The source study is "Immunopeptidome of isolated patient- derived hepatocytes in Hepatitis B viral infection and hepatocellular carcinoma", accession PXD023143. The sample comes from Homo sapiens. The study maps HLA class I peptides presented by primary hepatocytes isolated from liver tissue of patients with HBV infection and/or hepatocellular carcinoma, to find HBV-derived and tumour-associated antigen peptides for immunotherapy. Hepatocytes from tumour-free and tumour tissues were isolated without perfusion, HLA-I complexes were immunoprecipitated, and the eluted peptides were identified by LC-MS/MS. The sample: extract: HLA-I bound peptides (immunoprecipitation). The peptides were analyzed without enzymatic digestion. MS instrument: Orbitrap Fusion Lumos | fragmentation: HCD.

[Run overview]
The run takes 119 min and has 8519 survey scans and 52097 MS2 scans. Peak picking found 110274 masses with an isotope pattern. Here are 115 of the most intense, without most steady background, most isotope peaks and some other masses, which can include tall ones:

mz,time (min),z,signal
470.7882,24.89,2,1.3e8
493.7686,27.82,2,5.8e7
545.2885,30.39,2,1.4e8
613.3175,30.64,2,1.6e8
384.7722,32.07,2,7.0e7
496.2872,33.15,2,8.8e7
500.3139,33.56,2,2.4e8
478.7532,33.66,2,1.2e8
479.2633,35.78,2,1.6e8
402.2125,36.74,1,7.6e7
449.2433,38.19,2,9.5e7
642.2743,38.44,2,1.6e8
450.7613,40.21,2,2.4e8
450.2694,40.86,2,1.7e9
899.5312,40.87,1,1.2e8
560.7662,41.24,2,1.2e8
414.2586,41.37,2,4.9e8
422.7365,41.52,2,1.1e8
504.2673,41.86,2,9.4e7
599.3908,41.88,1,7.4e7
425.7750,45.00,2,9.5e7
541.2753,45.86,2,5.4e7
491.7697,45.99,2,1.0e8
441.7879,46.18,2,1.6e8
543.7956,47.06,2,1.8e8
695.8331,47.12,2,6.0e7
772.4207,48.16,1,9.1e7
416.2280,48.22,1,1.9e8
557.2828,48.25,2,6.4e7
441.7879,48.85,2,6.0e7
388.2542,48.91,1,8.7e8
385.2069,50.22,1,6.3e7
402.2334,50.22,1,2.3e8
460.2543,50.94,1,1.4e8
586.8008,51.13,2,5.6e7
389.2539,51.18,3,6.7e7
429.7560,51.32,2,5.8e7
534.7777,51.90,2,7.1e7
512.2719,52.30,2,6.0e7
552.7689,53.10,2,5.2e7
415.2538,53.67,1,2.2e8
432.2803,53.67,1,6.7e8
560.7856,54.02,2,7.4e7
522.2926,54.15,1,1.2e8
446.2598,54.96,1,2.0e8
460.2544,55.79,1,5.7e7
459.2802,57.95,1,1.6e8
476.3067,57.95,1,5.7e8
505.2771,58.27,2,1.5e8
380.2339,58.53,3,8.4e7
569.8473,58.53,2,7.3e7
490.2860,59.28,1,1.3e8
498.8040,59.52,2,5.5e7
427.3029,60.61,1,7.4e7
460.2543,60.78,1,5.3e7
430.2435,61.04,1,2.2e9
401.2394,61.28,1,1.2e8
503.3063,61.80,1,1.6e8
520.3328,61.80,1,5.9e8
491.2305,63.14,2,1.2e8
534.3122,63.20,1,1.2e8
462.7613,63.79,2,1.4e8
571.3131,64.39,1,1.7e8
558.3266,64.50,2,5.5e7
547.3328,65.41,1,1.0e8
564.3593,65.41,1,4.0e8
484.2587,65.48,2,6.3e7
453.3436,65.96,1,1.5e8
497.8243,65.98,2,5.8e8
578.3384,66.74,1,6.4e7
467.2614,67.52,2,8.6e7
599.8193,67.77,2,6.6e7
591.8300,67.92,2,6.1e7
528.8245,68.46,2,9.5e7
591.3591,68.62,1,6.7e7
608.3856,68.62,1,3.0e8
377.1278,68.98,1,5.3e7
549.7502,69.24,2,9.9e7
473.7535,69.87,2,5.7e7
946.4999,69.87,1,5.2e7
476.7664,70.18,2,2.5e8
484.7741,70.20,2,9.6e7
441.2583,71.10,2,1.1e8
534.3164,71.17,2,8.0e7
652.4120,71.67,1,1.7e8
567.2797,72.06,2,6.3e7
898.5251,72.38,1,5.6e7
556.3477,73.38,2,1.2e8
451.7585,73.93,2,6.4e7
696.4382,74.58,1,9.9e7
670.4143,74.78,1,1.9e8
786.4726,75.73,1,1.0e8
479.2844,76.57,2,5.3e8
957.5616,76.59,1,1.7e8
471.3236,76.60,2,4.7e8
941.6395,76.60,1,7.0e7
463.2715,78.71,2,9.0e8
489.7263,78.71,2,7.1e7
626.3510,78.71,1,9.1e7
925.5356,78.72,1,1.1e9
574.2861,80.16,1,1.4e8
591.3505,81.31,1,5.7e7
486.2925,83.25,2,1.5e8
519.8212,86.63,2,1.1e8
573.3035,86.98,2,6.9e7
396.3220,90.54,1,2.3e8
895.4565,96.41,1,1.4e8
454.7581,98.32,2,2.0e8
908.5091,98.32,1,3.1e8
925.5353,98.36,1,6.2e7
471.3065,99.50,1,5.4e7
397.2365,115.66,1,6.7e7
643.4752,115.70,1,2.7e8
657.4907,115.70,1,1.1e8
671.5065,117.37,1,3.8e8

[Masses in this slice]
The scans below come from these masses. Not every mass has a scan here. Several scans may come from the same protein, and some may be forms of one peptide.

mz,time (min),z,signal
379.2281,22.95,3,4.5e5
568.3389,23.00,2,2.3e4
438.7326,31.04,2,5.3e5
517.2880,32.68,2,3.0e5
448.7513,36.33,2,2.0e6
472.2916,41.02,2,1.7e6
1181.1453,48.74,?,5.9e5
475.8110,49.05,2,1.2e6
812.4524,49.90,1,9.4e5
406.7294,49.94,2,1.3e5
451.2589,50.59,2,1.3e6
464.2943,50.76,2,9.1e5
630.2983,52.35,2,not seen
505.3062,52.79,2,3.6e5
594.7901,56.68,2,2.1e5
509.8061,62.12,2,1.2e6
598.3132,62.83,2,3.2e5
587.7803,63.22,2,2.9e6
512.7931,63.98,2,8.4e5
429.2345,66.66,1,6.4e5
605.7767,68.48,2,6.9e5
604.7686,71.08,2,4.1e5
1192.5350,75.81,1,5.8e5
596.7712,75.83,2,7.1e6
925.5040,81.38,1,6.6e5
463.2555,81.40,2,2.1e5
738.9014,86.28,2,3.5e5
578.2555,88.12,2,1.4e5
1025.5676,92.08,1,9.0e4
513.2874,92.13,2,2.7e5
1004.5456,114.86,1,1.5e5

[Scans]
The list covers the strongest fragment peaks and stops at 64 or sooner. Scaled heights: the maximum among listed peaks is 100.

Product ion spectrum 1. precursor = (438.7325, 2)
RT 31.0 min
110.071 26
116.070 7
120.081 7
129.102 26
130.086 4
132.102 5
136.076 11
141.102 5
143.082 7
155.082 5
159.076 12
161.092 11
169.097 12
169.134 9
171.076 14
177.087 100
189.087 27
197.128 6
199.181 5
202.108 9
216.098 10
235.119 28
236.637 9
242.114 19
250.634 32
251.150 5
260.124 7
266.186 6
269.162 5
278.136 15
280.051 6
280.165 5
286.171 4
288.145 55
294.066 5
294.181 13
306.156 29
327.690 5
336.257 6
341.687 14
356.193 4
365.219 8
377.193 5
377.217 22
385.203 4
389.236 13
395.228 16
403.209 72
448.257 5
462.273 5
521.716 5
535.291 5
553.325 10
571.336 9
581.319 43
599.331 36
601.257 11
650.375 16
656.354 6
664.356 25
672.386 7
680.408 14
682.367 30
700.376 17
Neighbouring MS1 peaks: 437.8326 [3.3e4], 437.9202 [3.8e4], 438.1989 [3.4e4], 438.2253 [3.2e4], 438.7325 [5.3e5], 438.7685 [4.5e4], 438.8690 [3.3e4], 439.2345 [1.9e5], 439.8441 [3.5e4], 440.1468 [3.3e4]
Matches:
1. HPAPPVTSA	very likely
Protein: Stonin-2 (STON2, Q8WXE9)
What each peak is:
| m/z | ion |
|---|---|
| 110.071 | H immonium |
| 141.102 | int. PA-CO |
| 159.076 | y2-H2O |
| 161.092 | int. TS-CO |
| 169.097 | int. PA |
| 169.134 | int. PV-CO |
| 171.076 | int. TS-H2O |
| 177.087 | y2 |
| 189.087 | int. TS |
| 197.128 | int. PV |
| 202.108 | b4^2+ |
| 235.119 | b2 |
| 250.634 | b5^2+ |
| 260.124 | y3-H2O |
| 278.136 | y3 |
| 288.145 | b3-H2O |
| 294.181 | int. PPV |
| 306.156 | b3 |
| 341.687 | b7-H2O^2+ |
| 365.219 | int. APPV |
| 395.228 | int. PPVT |
| 403.209 | b4 |
| 462.273 | int. PAPPV |
| 571.336 | a6 |
| 581.319 | b6-H2O |
| 599.331 | b6 |
| 672.386 | a7 |
| 682.367 | b7-H2O |
| 700.376 | b7 |

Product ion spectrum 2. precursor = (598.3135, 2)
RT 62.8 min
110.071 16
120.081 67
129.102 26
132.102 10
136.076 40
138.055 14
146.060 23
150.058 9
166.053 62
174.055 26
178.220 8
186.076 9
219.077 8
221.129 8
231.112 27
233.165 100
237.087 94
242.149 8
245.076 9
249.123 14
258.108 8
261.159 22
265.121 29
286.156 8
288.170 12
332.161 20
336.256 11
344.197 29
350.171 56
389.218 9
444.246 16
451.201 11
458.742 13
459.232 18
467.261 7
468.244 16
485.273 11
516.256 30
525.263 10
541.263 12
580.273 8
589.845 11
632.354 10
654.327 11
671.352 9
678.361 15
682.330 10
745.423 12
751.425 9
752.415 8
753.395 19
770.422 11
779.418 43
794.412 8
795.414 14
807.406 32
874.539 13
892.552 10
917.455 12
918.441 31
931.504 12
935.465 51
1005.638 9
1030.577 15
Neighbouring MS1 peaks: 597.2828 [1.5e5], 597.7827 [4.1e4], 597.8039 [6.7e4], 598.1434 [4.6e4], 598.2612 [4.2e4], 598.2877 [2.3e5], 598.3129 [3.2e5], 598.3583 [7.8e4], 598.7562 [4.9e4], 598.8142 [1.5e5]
Matches:
1. FLQEKVWVM[Oxidation]	near certain
Protein: CD160 antigen (CD160, O95971)
What each peak is:
| m/z | ion |
|---|---|
| 120.081 | F immonium |
| 166.053 | y1 |
| 233.165 | a2 |
| 242.149 | int. LQ |
| 258.108 | int. QE |
| 261.159 | b2 |
| 265.121 | y2 |
| 286.156 | int. VW |
| 389.218 | b3 |
| 451.201 | y3 |
| 459.232 | y7-H2O^2+ |
| 485.273 | int. QEKV |
| 678.361 | y5 |
| 745.423 | b6 |
| 807.406 | y6 |
| 917.455 | y7-H2O |
| 918.441 | y7-NH3 |
| 931.504 | b7 |
| 935.465 | y7 |
| 1030.577 | b8 |

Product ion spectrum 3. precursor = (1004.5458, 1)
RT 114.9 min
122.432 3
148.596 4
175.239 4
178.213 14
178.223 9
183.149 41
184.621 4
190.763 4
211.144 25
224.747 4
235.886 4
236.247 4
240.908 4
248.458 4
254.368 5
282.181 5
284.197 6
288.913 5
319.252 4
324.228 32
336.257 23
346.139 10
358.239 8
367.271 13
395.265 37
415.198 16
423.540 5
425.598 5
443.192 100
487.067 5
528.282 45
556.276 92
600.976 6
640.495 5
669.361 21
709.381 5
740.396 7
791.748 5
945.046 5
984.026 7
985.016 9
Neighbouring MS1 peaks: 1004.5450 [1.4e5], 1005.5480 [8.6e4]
Matches:
1. [Gln->pyro-Glu]-QYAPLLAVF	near certain
Protein: eIF5-mimic protein 1 (BZW2, Q9Y6E2)
What each peak is:
| m/z | ion |
|---|---|
| 282.181 | int. APL |
| 284.197 | int. LAV |
| 324.228 | int. PLL |
| 346.139 | b3 |
| 395.265 | int. APLL |
| 415.198 | a4 |
| 443.192 | b4 |
| 528.282 | a5 |
| 556.276 | b5 |
| 669.361 | b6 |
| 740.396 | b7 |

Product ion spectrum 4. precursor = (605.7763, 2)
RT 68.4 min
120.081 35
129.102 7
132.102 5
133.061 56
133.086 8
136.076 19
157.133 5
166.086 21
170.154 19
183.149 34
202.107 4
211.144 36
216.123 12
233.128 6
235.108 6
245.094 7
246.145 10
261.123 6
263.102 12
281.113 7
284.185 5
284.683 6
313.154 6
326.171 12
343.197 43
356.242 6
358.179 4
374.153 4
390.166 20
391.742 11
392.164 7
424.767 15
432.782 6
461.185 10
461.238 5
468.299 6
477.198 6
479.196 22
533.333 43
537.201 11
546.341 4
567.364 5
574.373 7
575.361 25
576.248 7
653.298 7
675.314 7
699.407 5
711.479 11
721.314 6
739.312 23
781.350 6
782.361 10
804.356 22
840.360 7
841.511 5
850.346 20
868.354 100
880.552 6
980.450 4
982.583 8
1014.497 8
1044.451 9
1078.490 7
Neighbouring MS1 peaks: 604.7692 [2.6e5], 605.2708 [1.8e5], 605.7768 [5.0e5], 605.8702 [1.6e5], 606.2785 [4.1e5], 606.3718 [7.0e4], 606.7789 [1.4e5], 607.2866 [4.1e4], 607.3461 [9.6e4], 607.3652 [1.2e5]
Matches:
1. M[Oxidation]PFSPYEPLN	near certain
Protein: Clusterin (CLU, P10909)
What each peak is:
| m/z | ion |
|---|---|
| 120.081 | F immonium |
| 133.061 | y1 |
| 136.076 | Y immonium |
| 183.149 | int. PL-CO |
| 211.144 | int. PL |
| 233.128 | int. PY-CO |
| 235.108 | int. FS |
| 245.094 | b2 |
| 246.145 | y2 |
| 261.123 | int. PY |
| 326.171 | y3-NH3 |
| 343.197 | y3 |
| 374.153 | b3-H2O |
| 390.166 | int. PYE |
| 392.164 | b3 |
| 461.185 | b4-H2O |
| 477.198 | int. SPYE |
| 479.196 | b4 |
| 576.248 | b5 |
| 675.314 | b6-CH4SO |
| 721.314 | int. PFSPYE |
| 739.312 | b6 |
| 804.356 | b7-CH4SO |
| 840.360 | a7 |
| 850.346 | b7-H2O |
| 868.354 | b7 |
| 1014.497 | b9-CH4SO |
| 1078.490 | b9 |

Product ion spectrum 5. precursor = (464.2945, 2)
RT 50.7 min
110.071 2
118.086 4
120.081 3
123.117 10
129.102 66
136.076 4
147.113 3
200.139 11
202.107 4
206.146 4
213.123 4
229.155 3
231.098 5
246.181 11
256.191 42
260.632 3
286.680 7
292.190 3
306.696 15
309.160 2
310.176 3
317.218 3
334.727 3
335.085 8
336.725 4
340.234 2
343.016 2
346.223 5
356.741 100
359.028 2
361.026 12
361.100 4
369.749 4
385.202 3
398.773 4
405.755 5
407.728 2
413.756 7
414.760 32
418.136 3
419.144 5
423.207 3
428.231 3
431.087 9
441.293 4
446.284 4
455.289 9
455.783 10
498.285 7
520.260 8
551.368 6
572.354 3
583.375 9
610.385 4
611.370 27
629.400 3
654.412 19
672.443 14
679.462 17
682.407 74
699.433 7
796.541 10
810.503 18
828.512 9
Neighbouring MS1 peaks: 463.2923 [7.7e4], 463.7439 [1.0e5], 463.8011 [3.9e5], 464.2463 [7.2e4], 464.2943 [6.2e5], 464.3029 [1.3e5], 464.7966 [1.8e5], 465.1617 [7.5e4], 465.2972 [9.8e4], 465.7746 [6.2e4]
Matches:
1. MPRLIAKV	near certain
Protein: Eukaryotic translation initiation factor 5 (EIF5, P55010)
What each peak is:
| m/z | ion |
|---|---|
| 118.086 | y1 |
| 229.155 | y2-NH3 |
| 246.181 | y2 |
| 317.218 | y3 |
| 385.202 | b3 |
| 398.773 | y7^2+ |
| 405.755 | b7^2+ |
| 455.289 | precursor-H2O^2+ |
| 455.783 | precursor-NH3^2+ |
| 498.285 | b4 |
| 551.368 | int. PRLIA |
| 583.375 | a5 |
| 611.370 | b5 |
| 654.412 | a6 |
| 679.462 | int. PRLIAK |
| 682.407 | b6 |
| 796.541 | y7 |
| 810.503 | b7 |

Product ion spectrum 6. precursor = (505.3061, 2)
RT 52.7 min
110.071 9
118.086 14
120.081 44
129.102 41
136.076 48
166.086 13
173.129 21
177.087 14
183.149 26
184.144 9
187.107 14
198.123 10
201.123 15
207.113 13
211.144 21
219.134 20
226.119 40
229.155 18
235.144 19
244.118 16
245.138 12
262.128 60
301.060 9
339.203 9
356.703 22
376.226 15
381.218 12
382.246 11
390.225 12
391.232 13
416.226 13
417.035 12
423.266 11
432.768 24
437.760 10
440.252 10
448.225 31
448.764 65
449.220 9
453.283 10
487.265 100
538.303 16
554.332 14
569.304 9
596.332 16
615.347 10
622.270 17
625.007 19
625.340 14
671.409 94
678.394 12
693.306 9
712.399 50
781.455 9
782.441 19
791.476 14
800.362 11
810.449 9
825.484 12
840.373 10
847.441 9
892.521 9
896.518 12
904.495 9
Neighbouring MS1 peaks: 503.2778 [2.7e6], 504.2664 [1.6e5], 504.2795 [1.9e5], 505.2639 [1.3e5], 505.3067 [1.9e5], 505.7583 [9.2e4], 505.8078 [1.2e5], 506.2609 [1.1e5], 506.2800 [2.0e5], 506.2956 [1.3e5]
Matches:
1. LPQPKNLTV	near certain
Protein: Proline-rich protein PRCC (PRCC, Q92733)
What each peak is:
| m/z | ion |
|---|---|
| 118.086 | y1 |
| 183.149 | a2 |
| 201.123 | y2-H2O |
| 211.144 | b2 |
| 219.134 | y2 |
| 339.203 | b3 |
| 391.232 | y7-H2O^2+ |
| 437.760 | b8-H2O^2+ |
| 440.252 | y8-NH3^2+ |
| 448.764 | y8^2+ |
| 453.283 | int. PKNL |
| 554.332 | int. PKNLT |
| 671.409 | y6 |
| 678.394 | b6 |
| 781.455 | y7-H2O |
| 782.441 | y7-NH3 |
| 791.476 | b7 |
| 892.521 | b8 |
| 896.518 | y8 |

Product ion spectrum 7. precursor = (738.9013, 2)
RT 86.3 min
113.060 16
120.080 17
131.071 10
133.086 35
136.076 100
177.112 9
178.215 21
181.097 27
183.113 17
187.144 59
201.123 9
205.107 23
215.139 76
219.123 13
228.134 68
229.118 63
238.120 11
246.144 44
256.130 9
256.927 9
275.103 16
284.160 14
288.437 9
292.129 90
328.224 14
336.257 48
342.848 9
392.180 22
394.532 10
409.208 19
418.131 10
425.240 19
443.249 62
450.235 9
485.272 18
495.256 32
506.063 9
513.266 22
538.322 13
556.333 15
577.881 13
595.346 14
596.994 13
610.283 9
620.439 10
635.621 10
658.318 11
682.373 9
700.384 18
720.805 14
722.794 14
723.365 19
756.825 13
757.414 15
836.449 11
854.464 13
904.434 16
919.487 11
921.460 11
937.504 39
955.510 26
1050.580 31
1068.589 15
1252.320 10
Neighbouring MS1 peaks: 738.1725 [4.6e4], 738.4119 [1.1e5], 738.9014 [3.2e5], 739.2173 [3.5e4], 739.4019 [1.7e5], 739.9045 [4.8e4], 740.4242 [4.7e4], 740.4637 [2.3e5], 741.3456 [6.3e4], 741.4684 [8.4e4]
Matches:
1. TLIDIGSGPTIYQV	near certain
Protein: Indolethylamine N-methyltransferase (INMT, O95050)
What each peak is:
| m/z | ion |
|---|---|
| 136.076 | Y immonium |
| 187.144 | a2 |
| 215.139 | b2 |
| 228.134 | y2-H2O |
| 229.118 | y2-NH3 |
| 238.120 | int. GPT-H2O |
| 246.144 | y2 |
| 256.130 | int. GPT |
| 292.129 | int. YQ |
| 328.224 | b3 |
| 392.180 | y3-NH3 |
| 409.208 | y3 |
| 425.240 | b4-H2O |
| 443.249 | b4 |
| 538.322 | b5-H2O |
| 556.333 | b5 |
| 595.346 | b6-H2O |
| 682.373 | b7-H2O |
| 700.384 | b7 |
| 757.414 | b8 |
| 836.449 | b9-H2O |
| 854.464 | b9 |
| 904.434 | y9-NH3 |
| 921.460 | y9 |
| 937.504 | b10-H2O |
| 955.510 | b10 |
| 1050.580 | b11-H2O |
| 1068.589 | b11 |

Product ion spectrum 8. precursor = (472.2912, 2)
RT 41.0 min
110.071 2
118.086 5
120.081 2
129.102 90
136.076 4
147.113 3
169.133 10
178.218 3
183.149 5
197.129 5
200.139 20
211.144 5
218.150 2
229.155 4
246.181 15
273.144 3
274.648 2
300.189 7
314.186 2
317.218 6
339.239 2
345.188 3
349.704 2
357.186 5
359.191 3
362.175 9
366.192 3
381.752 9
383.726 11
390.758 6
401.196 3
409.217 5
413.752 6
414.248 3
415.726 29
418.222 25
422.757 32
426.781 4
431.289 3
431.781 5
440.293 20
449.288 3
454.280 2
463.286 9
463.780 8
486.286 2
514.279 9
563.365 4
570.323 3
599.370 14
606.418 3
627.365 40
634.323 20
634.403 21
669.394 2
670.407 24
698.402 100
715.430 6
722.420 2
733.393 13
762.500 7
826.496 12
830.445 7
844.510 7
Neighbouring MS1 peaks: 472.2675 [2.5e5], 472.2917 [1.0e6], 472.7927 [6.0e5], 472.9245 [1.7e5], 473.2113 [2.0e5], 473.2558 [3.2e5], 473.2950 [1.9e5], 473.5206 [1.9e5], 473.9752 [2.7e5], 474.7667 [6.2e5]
Compared with scan 5, the neutral mass is about 15.99 Da heavier. Shared peaks include that scan's y1, y2 and y3. Shifted by that mass: that scan's b3 to 401.196, b4 to 514.279, b5 to 627.365, b6 to 698.402, b7 to 826.496.
Matches:
1. M[Oxidation]PRLIAKV	near certain
Protein: Eukaryotic translation initiation factor 5 (EIF5, P55010)
What each peak is:
| m/z | ion |
|---|---|
| 118.086 | y1 |
| 229.155 | y2-NH3 |
| 246.181 | y2 |
| 300.189 | y3-NH3 |
| 314.186 | b5^2+ |
| 317.218 | y3 |
| 349.704 | b6^2+ |
| 401.196 | b3 |
| 413.752 | b7^2+ |
| 440.293 | precursor-CH4SO^2+ |
| 463.286 | precursor-H2O^2+ |
| 463.780 | precursor-NH3^2+ |
| 486.286 | a4 |
| 514.279 | b4 |
| 563.365 | b5-CH4SO |
| 599.370 | a5 |
| 627.365 | b5 |
| 634.403 | b6-CH4SO |
| 670.407 | a6 |
| 698.402 | b6 |
| 762.500 | b7-CH4SO |
| 826.496 | b7 |

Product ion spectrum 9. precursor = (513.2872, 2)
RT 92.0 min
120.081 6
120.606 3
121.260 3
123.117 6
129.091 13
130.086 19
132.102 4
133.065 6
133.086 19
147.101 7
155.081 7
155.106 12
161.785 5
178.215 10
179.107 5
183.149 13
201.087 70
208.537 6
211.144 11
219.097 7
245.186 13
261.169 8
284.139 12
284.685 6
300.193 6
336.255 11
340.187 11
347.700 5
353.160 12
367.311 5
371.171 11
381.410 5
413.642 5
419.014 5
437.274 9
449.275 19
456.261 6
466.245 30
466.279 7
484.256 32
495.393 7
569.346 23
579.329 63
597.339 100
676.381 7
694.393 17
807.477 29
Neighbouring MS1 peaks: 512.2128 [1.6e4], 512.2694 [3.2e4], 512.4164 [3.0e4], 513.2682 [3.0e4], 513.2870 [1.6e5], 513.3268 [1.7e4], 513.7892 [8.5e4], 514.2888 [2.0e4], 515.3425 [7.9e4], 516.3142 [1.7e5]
Matches:
1. IPWSIPLEA	very likely
2. PIWSIPLEA	long shot
Two adjacent residues could be the other way round.
Protein: Inositol hexakisphosphate and diphosphoinositol-pentakisphosphate kinase 2 (PPIP5K2, O43314)
What each peak is under the best match:
| m/z | ion |
|---|---|
| 183.149 | a2 |
| 201.087 | y2-H2O |
| 211.144 | b2 |
| 219.097 | y2 |
| 284.139 | int. PW |
| 340.187 | int. PLE |
| 353.160 | int. PWS-H2O |
| 371.171 | int. PWS |
| 456.261 | a4 |
| 466.245 | b4-H2O |
| 484.256 | b4 |
| 569.346 | a5 |
| 579.329 | b5-H2O |
| 597.339 | b5 |
| 676.381 | b6-H2O |
| 694.393 | b6 |
| 807.477 | b7 |

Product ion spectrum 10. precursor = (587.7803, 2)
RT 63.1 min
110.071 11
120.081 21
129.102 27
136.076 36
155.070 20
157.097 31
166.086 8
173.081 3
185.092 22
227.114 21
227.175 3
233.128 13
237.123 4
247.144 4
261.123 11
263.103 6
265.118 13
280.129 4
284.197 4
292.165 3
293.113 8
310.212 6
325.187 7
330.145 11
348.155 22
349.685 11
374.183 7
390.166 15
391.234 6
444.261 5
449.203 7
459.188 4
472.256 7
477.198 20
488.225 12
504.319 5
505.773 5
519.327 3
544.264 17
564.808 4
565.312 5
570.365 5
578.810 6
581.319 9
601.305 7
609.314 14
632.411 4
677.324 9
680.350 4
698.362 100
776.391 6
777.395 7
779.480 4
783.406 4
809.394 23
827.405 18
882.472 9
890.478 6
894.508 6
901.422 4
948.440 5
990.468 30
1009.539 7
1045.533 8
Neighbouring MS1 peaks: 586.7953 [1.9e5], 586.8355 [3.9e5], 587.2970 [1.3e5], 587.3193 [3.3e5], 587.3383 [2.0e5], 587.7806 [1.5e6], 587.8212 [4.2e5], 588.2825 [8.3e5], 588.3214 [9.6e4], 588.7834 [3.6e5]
Matches:
1. SPYEPLNFHA	near certain
Protein: Clusterin (CLU, P10909)
What each peak is:
| m/z | ion |
|---|---|
| 110.071 | H immonium |
| 120.081 | F immonium |
| 136.076 | Y immonium |
| 157.097 | a2 |
| 185.092 | b2 |
| 227.114 | y2 |
| 233.128 | int. PY-CO |
| 261.123 | int. PY |
| 265.118 | int. YE-CO |
| 293.113 | int. YE |
| 325.187 | int. PLN |
| 330.145 | b3-H2O |
| 348.155 | b3 |
| 349.685 | y6^2+ |
| 374.183 | y3 |
| 390.166 | int. PYE |
| 449.203 | a4 |
| 459.188 | b4-H2O |
| 472.256 | int. PLNF |
| 477.198 | b4 |
| 488.225 | y4 |
| 544.264 | y9^2+ |
| 601.305 | y5 |
| 609.314 | int. PLNFH |
| 698.362 | y6 |
| 809.394 | y7-H2O |
| 827.405 | y7 |
| 948.440 | b8 |
| 990.468 | y8 |
Likely interfering peptide: KYVKIFDNF (2+, m/z 587.32): y1 166.086, y2 280.129, b2 292.165, b3 391.234, b4 519.327, b5 632.411, b6 779.480, y6 783.406, y7 882.472, b7 894.508, y8 1045.533

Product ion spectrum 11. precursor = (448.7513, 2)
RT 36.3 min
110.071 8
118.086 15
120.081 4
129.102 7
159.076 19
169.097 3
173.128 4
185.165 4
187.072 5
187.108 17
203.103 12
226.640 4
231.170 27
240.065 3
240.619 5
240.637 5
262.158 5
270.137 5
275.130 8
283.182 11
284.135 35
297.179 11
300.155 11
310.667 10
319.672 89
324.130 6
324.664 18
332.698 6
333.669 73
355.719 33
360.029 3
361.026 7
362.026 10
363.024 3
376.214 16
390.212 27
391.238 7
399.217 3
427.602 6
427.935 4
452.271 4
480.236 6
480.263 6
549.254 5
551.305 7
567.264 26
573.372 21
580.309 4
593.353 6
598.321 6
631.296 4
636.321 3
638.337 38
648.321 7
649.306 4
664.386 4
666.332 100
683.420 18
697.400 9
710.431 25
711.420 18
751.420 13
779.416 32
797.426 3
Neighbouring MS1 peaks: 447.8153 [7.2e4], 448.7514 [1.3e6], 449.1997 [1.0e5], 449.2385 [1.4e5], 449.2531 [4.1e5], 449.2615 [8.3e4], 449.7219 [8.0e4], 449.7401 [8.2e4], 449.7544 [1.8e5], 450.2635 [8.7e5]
Matches:
1. DAHRSVLV	near certain
Protein: Nuclear factor of activated T-cells, cytoplasmic 2 (NFATC2, Q13469)
What each peak is:
| m/z | ion |
|---|---|
| 110.071 | H immonium |
| 118.086 | y1 |
| 159.076 | a2 |
| 169.097 | int. SV-H2O |
| 187.072 | b2 |
| 187.108 | int. SV |
| 231.170 | y2 |
| 240.619 | b4^2+ |
| 275.130 | b5-H2O^2+ |
| 284.135 | b5^2+ |
| 324.130 | b3 |
| 324.664 | b6-H2O^2+ |
| 333.669 | b6^2+ |
| 355.719 | y6^2+ |
| 390.212 | b7^2+ |
| 391.238 | y7^2+ |
| 480.236 | b4 |
| 549.254 | b5-H2O |
| 567.264 | b5 |
| 573.372 | y5 |
| 638.337 | a6 |
| 648.321 | b6-H2O |
| 649.306 | b6-NH3 |
| 666.332 | b6 |
| 710.431 | y6 |
| 751.420 | a7 |
| 779.416 | b7 |

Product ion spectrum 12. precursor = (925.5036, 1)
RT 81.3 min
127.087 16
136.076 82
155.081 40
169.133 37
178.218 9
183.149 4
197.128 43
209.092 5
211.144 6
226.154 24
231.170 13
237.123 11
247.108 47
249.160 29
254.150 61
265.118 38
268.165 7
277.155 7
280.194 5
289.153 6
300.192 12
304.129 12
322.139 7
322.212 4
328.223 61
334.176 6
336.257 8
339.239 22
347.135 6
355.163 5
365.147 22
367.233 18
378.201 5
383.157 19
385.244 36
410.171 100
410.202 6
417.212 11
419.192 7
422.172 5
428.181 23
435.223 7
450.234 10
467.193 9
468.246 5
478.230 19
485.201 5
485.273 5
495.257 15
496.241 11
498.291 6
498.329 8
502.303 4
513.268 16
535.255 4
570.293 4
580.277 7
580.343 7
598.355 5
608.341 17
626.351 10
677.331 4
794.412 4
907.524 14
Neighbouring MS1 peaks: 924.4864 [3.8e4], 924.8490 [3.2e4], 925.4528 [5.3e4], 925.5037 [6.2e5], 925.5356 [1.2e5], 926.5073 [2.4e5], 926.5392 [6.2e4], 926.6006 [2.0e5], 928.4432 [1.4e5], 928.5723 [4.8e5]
Matches:
1. YTYIGPVL	near certain
Protein: Unconventional myosin-Ic (MYO1C, O00159)
What each peak is:
| m/z | ion |
|---|---|
| 136.076 | Y immonium |
| 231.170 | y2 |
| 237.123 | a2 |
| 254.150 | int. GPV |
| 265.118 | b2 |
| 268.165 | int. IGP |
| 328.223 | y3 |
| 334.176 | int. YIG |
| 367.233 | y4-H2O |
| 378.201 | int. TYI |
| 385.244 | y4 |
| 428.181 | b3 |
| 435.223 | int. TYIG |
| 498.329 | y5 |
| 580.277 | b5-H2O |
| 677.331 | b6-H2O |
| 794.412 | b7 |

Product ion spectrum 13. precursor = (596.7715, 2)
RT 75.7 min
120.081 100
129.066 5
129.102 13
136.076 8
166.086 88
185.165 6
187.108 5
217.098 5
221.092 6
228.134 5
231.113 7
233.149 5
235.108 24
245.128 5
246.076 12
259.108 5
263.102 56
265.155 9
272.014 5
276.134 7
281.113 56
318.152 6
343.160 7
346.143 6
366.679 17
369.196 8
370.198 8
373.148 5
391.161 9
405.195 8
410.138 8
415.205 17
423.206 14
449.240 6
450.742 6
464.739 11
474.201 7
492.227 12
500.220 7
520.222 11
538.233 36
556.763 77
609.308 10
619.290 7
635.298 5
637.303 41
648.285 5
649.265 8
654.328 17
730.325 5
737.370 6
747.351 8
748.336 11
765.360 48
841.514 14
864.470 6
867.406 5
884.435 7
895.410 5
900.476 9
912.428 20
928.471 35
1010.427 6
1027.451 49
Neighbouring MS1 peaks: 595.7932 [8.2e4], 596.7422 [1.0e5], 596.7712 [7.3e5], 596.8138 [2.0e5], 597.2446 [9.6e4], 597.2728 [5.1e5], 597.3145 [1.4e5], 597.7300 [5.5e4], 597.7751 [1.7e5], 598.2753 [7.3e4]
Matches:
1. KYMDVQFDF	near certain
Protein: Unconventional myosin-Ic (MYO1C, O00159)
What each peak is:
| m/z | ion |
|---|---|
| 120.081 | F immonium |
| 136.076 | Y immonium |
| 166.086 | y1 |
| 228.134 | int. VQ |
| 263.102 | y2-H2O |
| 276.134 | int. QF |
| 281.113 | y2 |
| 343.160 | int. DVQ |
| 346.143 | int. MDV |
| 391.161 | int. QFD |
| 405.195 | b3-H2O |
| 410.138 | int. YMD |
| 423.206 | b3 |
| 474.201 | int. MDVQ |
| 520.222 | b4-H2O |
| 538.233 | b4 |
| 609.308 | a5 |
| 619.290 | b5-H2O |
| 637.303 | b5 |
| 737.370 | a6 |
| 747.351 | b6-H2O |
| 748.336 | b6-NH3 |
| 765.360 | b6 |
| 884.435 | a7 |
| 895.410 | b7-NH3 |
| 912.428 | b7 |
| 1010.427 | b8-NH3 |
| 1027.451 | b8 |

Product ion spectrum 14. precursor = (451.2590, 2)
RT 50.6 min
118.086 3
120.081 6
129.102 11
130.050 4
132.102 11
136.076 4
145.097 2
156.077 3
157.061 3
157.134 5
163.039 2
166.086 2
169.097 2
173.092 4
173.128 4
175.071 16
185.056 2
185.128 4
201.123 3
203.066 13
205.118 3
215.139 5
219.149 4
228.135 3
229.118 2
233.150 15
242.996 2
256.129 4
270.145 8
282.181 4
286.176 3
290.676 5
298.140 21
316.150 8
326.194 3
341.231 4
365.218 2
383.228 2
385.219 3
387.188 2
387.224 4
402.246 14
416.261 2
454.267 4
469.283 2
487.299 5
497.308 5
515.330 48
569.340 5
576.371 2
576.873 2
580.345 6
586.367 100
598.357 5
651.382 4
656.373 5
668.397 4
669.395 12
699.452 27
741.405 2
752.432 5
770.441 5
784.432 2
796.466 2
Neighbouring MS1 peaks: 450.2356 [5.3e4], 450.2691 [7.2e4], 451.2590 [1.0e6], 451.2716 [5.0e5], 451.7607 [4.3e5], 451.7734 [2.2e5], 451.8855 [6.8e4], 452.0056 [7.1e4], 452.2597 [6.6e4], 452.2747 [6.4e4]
Matches:
1. DSLALRQV	near certain
Protein: Hexokinase-3 (HK3, P52790)
What each peak is:
| m/z | ion |
|---|---|
| 118.086 | y1 |
| 157.134 | int. LA-CO |
| 173.128 | int. SL-CO |
| 175.071 | a2 |
| 185.056 | b2-H2O |
| 185.128 | int. LA |
| 201.123 | int. SL |
| 203.066 | b2 |
| 228.135 | y2-H2O |
| 229.118 | y2-NH3 |
| 298.140 | b3-H2O |
| 316.150 | b3 |
| 341.231 | int. ALR |
| 385.219 | y3-NH3 |
| 387.188 | b4 |
| 402.246 | y3 |
| 515.330 | y4 |
| 569.340 | y5-NH3 |
| 586.367 | y5 |
| 656.373 | b6 |
| 699.452 | y6 |
| 784.432 | b7 |

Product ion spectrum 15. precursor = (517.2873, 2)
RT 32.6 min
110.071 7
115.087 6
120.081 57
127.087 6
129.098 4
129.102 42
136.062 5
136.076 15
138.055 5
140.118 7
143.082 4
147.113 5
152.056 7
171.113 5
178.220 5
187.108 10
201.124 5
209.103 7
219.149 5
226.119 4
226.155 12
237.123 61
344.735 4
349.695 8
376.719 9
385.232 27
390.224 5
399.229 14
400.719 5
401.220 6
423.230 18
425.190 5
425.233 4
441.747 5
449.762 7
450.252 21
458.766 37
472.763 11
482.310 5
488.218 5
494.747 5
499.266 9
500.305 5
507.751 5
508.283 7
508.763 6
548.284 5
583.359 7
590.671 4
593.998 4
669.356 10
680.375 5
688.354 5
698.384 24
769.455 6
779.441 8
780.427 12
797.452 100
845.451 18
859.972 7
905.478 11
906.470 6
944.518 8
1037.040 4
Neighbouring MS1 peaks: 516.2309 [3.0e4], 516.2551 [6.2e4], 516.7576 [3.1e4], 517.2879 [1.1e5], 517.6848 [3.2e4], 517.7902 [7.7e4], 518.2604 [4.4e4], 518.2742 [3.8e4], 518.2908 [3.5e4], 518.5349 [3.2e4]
Matches:
1. KPKQTDVFA	near certain
Protein: Intermembrane lipid transfer protein VPS13C (VPS13C, Q709C8)
What each peak is:
| m/z | ion |
|---|---|
| 120.081 | F immonium |
| 226.155 | b2 |
| 237.123 | y2 |
| 349.695 | b6^2+ |
| 390.224 | b7-H2O^2+ |
| 399.229 | b7^2+ |
| 472.763 | b8^2+ |
| 482.310 | b4 |
| 508.283 | precursor-H2O^2+ |
| 583.359 | b5 |
| 669.356 | int. PKQTDV |
| 680.375 | b6-H2O |
| 698.384 | b6 |
| 769.455 | a7 |
| 779.441 | b7-H2O |
| 780.427 | b7-NH3 |
| 797.452 | b7 |
| 905.478 | y8 |
| 944.518 | b8 |

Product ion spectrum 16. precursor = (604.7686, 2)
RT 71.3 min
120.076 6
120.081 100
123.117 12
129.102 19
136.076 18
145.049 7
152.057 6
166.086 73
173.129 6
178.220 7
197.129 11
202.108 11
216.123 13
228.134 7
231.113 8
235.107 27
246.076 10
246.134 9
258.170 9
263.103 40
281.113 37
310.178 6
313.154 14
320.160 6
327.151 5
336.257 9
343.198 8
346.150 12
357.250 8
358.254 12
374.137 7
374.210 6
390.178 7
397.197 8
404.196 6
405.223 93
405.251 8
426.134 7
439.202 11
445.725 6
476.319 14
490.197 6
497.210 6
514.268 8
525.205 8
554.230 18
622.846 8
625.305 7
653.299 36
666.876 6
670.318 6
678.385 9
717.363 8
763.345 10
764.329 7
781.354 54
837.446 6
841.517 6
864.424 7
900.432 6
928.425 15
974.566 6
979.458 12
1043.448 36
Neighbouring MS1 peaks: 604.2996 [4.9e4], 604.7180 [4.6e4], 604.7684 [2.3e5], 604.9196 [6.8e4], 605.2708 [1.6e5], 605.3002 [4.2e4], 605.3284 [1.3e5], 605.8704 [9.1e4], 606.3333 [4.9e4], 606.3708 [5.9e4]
Compared with scan 13, this peptide measures about 15.99 Da heavier. Shared peaks include that scan's y1 and y2. Shifted by that mass: that scan's b3 to 439.202, b4 to 554.230, b5 to 653.299, b6 to 781.354, b7 to 928.425.
Matches:
1. KYM[Oxidation]DVQFDF	near certain
Protein: Unconventional myosin-Ic (MYO1C, O00159)
What each peak is:
| m/z | ion |
|---|---|
| 120.081 | F immonium |
| 136.076 | Y immonium |
| 166.086 | y1 |
| 228.134 | int. VQ |
| 263.103 | y2-H2O |
| 281.113 | y2 |
| 327.151 | b5^2+ |
| 426.134 | int. YM[Oxidation]D |
| 439.202 | b3 |
| 490.197 | int. M[Oxidation]DVQ |
| 525.205 | int. YM[Oxidation]DV |
| 554.230 | b4 |
| 625.305 | a5 |
| 653.299 | b5 |
| 763.345 | b6-H2O |
| 764.329 | b6-NH3 |
| 781.354 | b6 |
| 864.424 | b7-CH4SO |
| 900.432 | a7 |
| 928.425 | b7 |
| 979.458 | b8-CH4SO |
| 1043.448 | b8 |

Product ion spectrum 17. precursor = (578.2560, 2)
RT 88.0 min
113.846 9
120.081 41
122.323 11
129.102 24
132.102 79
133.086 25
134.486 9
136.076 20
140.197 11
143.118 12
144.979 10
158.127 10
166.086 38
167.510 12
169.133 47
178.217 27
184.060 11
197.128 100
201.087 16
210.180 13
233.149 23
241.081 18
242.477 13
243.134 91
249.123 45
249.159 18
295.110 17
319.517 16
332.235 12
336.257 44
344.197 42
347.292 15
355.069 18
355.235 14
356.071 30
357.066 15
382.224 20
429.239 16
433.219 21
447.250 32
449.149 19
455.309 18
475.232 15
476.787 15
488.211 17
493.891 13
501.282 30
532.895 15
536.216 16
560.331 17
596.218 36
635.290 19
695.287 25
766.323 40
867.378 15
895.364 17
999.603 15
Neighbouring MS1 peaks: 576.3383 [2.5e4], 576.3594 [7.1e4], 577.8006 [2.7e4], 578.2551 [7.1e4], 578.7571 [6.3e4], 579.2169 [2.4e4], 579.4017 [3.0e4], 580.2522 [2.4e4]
Matches:
1. FM[Oxidation]WDVAEEL	near certain
Protein: Lysosomal Pro-X carboxypeptidase (PRCP, P42785)
What each peak is:
| m/z | ion |
|---|---|
| 120.081 | F immonium |
| 132.102 | y1 |
| 243.134 | y2-H2O |
| 295.110 | b2 |
| 449.149 | int. M[Oxidation]WD |
| 596.218 | b4 |
| 695.287 | b5 |
| 766.323 | b6 |
| 895.364 | b7 |

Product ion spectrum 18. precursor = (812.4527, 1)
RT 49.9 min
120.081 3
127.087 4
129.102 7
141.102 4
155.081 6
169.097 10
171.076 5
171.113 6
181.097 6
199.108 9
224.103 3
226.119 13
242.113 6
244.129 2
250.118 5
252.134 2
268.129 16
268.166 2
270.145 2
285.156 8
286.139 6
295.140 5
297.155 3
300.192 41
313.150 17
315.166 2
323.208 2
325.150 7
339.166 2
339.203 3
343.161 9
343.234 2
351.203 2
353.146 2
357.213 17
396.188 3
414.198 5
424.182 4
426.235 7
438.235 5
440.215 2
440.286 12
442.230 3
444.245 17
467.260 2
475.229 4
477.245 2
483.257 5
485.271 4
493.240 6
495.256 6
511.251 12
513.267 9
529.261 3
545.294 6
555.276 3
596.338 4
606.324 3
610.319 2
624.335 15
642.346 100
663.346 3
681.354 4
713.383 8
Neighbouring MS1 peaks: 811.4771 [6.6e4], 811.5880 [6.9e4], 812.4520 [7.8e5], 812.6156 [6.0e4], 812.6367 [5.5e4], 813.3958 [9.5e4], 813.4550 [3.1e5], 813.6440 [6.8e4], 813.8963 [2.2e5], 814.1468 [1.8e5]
Matches:
1. VAPTSGPAL	near certain
Protein: Proline-rich protein PRCC (PRCC, Q92733)
What each peak is:
| m/z | ion |
|---|---|
| 127.087 | int. GP-CO |
| 141.102 | int. AP-CO |
| 155.081 | int. GP |
| 169.097 | int. AP |
| 171.113 | b2 |
| 181.097 | int. PT-H2O |
| 199.108 | int. PT |
| 224.103 | int. SGP-H2O |
| 226.119 | int. GPA |
| 242.113 | int. SGP |
| 252.134 | int. APT-H2O |
| 268.129 | int. PTS-H2O |
| 268.166 | b3 |
| 270.145 | int. APT |
| 286.139 | int. PTS |
| 300.192 | y3 |
| 313.150 | int. SGPA |
| 339.203 | y4-H2O |
| 343.161 | int. PTSG |
| 351.203 | b4-H2O |
| 357.213 | y4 |
| 426.235 | y5-H2O |
| 438.235 | b5-H2O |
| 440.215 | int. PTSGP |
| 444.245 | y5 |
| 485.271 | a6 |
| 495.256 | b6-H2O |
| 511.251 | int. PTSGPA |
| 513.267 | b6 |
| 545.294 | y6 |
| 610.319 | b7 |
| 624.335 | y7-H2O |
| 642.346 | y7 |
| 663.346 | b8-H2O |
| 681.354 | b8 |
| 713.383 | y8 |

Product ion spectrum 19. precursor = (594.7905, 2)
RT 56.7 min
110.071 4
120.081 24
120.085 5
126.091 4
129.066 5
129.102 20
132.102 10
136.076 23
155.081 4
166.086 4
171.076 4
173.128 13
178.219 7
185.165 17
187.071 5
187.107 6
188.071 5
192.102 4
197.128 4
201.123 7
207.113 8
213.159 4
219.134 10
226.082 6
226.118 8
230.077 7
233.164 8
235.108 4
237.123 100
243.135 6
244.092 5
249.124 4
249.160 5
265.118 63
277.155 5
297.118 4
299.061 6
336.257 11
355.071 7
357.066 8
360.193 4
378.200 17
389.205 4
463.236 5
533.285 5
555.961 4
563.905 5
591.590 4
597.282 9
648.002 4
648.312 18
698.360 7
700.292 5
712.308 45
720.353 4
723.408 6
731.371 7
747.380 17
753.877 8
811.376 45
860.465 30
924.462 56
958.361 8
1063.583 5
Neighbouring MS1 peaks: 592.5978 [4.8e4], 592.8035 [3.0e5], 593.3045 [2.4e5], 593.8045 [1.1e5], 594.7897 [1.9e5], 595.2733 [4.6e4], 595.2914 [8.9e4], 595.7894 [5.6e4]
Matches:
1. TYLVDM[Oxidation]QRF	near certain
Protein: Frizzled-2 (FZD2, Q14332)
What each peak is:
| m/z | ion |
|---|---|
| 120.081 | F immonium |
| 136.076 | Y immonium |
| 166.086 | y1 |
| 185.165 | int. LV-CO |
| 213.159 | int. LV |
| 237.123 | a2 |
| 249.160 | int. YL-CO |
| 265.118 | b2 |
| 277.155 | int. YL |
| 360.193 | b3-H2O |
| 378.200 | b3 |
| 533.285 | y4-CH4SO |
| 597.282 | y4 |
| 648.312 | y5-CH4SO |
| 712.308 | y5 |
| 747.380 | y6-CH4SO |
| 811.376 | y6 |
| 860.465 | y7-CH4SO |
| 924.462 | y7 |

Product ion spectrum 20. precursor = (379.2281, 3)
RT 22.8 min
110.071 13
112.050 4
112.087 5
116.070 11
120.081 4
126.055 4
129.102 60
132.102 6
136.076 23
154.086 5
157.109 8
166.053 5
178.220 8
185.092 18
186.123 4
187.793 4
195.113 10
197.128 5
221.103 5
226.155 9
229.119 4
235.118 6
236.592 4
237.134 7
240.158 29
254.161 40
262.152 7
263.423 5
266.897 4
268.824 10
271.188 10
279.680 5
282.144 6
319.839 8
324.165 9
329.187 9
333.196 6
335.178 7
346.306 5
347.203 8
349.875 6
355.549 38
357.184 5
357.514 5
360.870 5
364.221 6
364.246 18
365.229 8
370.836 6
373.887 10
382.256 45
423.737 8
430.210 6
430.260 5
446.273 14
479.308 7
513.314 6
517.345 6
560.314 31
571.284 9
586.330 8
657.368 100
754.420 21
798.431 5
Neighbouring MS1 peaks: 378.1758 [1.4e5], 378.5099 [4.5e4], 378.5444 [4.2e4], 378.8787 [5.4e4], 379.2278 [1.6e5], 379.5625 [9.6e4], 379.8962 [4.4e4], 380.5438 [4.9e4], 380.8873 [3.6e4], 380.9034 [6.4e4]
Matches:
1. RPKPPNVRTA	near certain
Protein: Cilia- and flagella-associated protein 97 (CFAP97, Q9P2B7)
What each peak is:
| m/z | ion |
|---|---|
| 112.087 | R-NH3 immonium |
| 195.113 | int. PP |
| 226.155 | int. PK |
| 237.134 | b2-NH3 |
| 240.158 | b4^2+ |
| 254.161 | b2 |
| 279.680 | b5-H2O^2+ |
| 329.187 | y6^2+ |
| 347.203 | y3 |
| 364.246 | b3-H2O |
| 365.229 | b3-NH3 |
| 382.256 | b3 |
| 446.273 | y4 |
| 479.308 | b4 |
| 560.314 | y5 |
| 657.368 | y6 |
| 754.420 | y7 |

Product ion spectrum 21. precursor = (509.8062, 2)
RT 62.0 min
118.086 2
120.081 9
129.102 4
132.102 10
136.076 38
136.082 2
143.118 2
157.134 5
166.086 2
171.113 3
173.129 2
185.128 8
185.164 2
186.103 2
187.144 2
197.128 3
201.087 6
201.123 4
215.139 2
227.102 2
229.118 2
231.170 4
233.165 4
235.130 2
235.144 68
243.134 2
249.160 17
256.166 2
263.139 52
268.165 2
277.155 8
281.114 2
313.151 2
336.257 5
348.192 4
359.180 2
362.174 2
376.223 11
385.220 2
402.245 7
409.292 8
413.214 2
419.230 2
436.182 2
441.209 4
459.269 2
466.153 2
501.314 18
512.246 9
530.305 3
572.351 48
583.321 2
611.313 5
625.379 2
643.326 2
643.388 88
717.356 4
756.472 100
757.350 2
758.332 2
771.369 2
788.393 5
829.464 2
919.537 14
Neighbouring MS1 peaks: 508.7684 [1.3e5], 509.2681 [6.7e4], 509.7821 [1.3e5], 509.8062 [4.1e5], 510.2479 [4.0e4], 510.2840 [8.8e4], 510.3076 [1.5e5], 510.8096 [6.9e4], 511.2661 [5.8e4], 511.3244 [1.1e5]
Matches:
1. VYLAAVNRL	near certain
Protein: Plexin-D1 (PLXND1, Q9Y4D7)
What each peak is:
| m/z | ion |
|---|---|
| 132.102 | y1 |
| 136.076 | Y immonium |
| 143.118 | int. AV-CO |
| 157.134 | int. LA-CO |
| 171.113 | int. AV |
| 185.128 | int. LA |
| 235.144 | a2 |
| 249.160 | int. YL-CO |
| 256.166 | int. LAA |
| 263.139 | b2 |
| 277.155 | int. YL |
| 348.192 | int. YLA |
| 376.223 | b3 |
| 385.220 | y3-NH3 |
| 402.245 | y3 |
| 419.230 | int. YLAA |
| 501.314 | y4 |
| 572.351 | y5 |
| 643.388 | y6 |
| 756.472 | y7 |
| 919.537 | y8 |

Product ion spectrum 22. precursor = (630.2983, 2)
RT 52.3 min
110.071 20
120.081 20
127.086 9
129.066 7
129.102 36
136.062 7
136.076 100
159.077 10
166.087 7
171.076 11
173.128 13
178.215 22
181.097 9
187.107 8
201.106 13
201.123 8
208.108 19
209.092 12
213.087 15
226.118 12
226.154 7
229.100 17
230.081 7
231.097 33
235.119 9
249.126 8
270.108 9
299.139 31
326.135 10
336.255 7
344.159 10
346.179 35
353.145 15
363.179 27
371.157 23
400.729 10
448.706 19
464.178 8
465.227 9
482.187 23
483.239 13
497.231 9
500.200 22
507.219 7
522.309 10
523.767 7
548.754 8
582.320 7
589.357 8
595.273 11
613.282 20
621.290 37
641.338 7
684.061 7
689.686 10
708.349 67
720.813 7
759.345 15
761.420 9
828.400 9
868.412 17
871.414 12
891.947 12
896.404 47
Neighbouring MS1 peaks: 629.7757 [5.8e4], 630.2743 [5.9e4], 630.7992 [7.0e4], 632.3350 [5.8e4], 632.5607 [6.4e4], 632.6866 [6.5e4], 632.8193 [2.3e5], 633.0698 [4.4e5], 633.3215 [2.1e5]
Matches:
1. QPYYPQHPMV	near certain
Protein: Nuclear factor of activated T-cells, cytoplasmic 2 (NFATC2, Q13469)
What each peak is:
| m/z | ion |
|---|---|
| 110.071 | H immonium |
| 136.076 | Y immonium |
| 201.106 | int. PM-CO |
| 208.108 | b2-H2O |
| 209.092 | b2-NH3 |
| 226.118 | b2 |
| 229.100 | int. PM |
| 235.119 | int. HP |
| 249.126 | y2 |
| 346.179 | y3 |
| 363.179 | int. PQH |
| 448.706 | b7-H2O^2+ |
| 465.227 | y4-H2O |
| 483.239 | y4 |
| 497.231 | b8-H2O^2+ |
| 621.290 | precursor-H2O^2+ |
| 708.349 | y6 |
| 759.345 | b6-H2O |
| 871.414 | y7 |
| 896.404 | b7-H2O |

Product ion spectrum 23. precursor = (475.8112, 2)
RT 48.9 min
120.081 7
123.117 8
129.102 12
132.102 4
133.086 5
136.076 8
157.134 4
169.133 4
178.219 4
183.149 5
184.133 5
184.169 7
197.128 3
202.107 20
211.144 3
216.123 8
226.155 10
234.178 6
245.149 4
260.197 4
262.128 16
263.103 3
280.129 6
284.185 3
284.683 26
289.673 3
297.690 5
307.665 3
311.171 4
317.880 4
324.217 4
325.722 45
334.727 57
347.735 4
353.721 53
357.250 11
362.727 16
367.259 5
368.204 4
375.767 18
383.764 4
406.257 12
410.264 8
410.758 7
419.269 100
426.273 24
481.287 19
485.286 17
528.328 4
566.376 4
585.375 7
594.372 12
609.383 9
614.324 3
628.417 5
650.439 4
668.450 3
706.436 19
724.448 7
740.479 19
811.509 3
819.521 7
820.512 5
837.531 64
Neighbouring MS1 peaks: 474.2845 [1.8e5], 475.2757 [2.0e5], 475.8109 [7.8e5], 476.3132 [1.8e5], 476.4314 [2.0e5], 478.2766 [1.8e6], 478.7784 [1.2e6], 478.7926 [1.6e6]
Matches:
1. IPNRIPKI	near certain
Protein: Cilia- and flagella-associated protein 97 (CFAP97, Q9P2B7)
What each peak is:
| m/z | ion |
|---|---|
| 132.102 | y1 |
| 183.149 | a2 |
| 211.144 | b2 |
| 260.197 | y2 |
| 297.690 | b5^2+ |
| 357.250 | y3 |
| 368.204 | int. PNR |
| 410.264 | b7^2+ |
| 410.758 | y7-NH3^2+ |
| 419.269 | y7^2+ |
| 481.287 | b4 |
| 566.376 | a5 |
| 594.372 | b5 |
| 706.436 | int. PNRIPK |
| 740.479 | y6 |
| 819.521 | b7 |
| 820.512 | y7-NH3 |
| 837.531 | y7 |

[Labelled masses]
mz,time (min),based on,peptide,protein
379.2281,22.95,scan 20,RPKPPNVRTA,CFAP97
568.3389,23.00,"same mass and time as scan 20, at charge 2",RPKPPNVRTA,CFAP97
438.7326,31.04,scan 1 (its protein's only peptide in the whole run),HPAPPVTSA,STON2 (rests on one peptide)
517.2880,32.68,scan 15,KPKQTDVFA,VPS13C
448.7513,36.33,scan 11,DAHRSVLV,NFATC2
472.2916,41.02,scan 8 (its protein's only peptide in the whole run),M[Oxidation]PRLIAKV,EIF5 (rests on one peptide)
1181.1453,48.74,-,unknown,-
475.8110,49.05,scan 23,IPNRIPKI,CFAP97
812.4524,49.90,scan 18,VAPTSGPAL,PRCC
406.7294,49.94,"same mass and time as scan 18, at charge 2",VAPTSGPAL,PRCC
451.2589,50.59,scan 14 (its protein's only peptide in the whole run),DSLALRQV,HK3 (rests on one peptide)
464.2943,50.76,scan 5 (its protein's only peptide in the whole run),MPRLIAKV,EIF5 (rests on one peptide)
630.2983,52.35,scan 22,QPYYPQHPMV,NFATC2
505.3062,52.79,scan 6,LPQPKNLTV,PRCC
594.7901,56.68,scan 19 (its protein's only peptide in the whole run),TYLVDM[Oxidation]QRF,FZD2 (rests on one peptide)
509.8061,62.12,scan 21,VYLAAVNRL,PLXND1
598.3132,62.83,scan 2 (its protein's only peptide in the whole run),FLQEKVWVM[Oxidation],CD160 (rests on one peptide)
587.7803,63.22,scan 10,SPYEPLNFHA,CLU
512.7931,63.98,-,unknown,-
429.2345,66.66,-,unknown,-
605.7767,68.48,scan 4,M[Oxidation]PFSPYEPLN,CLU
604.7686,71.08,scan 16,KYM[Oxidation]DVQFDF,MYO1C
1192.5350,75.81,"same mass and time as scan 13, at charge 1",KYMDVQFDF,MYO1C
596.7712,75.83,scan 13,KYMDVQFDF,MYO1C
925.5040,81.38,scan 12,YTYIGPVL,MYO1C
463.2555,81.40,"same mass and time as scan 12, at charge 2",YTYIGPVL,MYO1C
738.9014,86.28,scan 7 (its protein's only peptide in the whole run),TLIDIGSGPTIYQV,INMT (rests on one peptide)
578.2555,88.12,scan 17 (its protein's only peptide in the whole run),FM[Oxidation]WDVAEEL,PRCP (rests on one peptide)
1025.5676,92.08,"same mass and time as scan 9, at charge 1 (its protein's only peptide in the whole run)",IPWSIPLEA,PPIP5K2 (rests on one peptide)
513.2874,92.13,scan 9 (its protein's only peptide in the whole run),IPWSIPLEA,PPIP5K2 (rests on one peptide)
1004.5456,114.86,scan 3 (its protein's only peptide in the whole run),[Gln->pyro-Glu]-QYAPLLAVF,BZW2 (rests on one peptide)

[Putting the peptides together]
- Scans 4 and 10: 2 peptides of Clusterin (CLU, P10909). These scans cover residues 230-242 of its 449 residues.
- Scans 6 and 18: 2 peptides of Proline-rich protein PRCC (PRCC, Q92733). These scans cover residues 27-35 and 184-192 of its 491 residues.
- Scans 11 and 22: 2 peptides of Nuclear factor of activated T-cells, cytoplasmic 2 (NFATC2, Q13469). These scans cover residues 705-714 and 779-786 of its 925 residues.
- Scans 12, 13 and 16: 2 peptides of Unconventional myosin-Ic (MYO1C, O00159). These scans cover residues 77-84 and 200-208 of its 1063 residues.
- Scans 20 and 23: 2 peptides of Cilia- and flagella-associated protein 97 (CFAP97, Q9P2B7). These scans cover residues 116-123 and 521-530 of its 532 residues.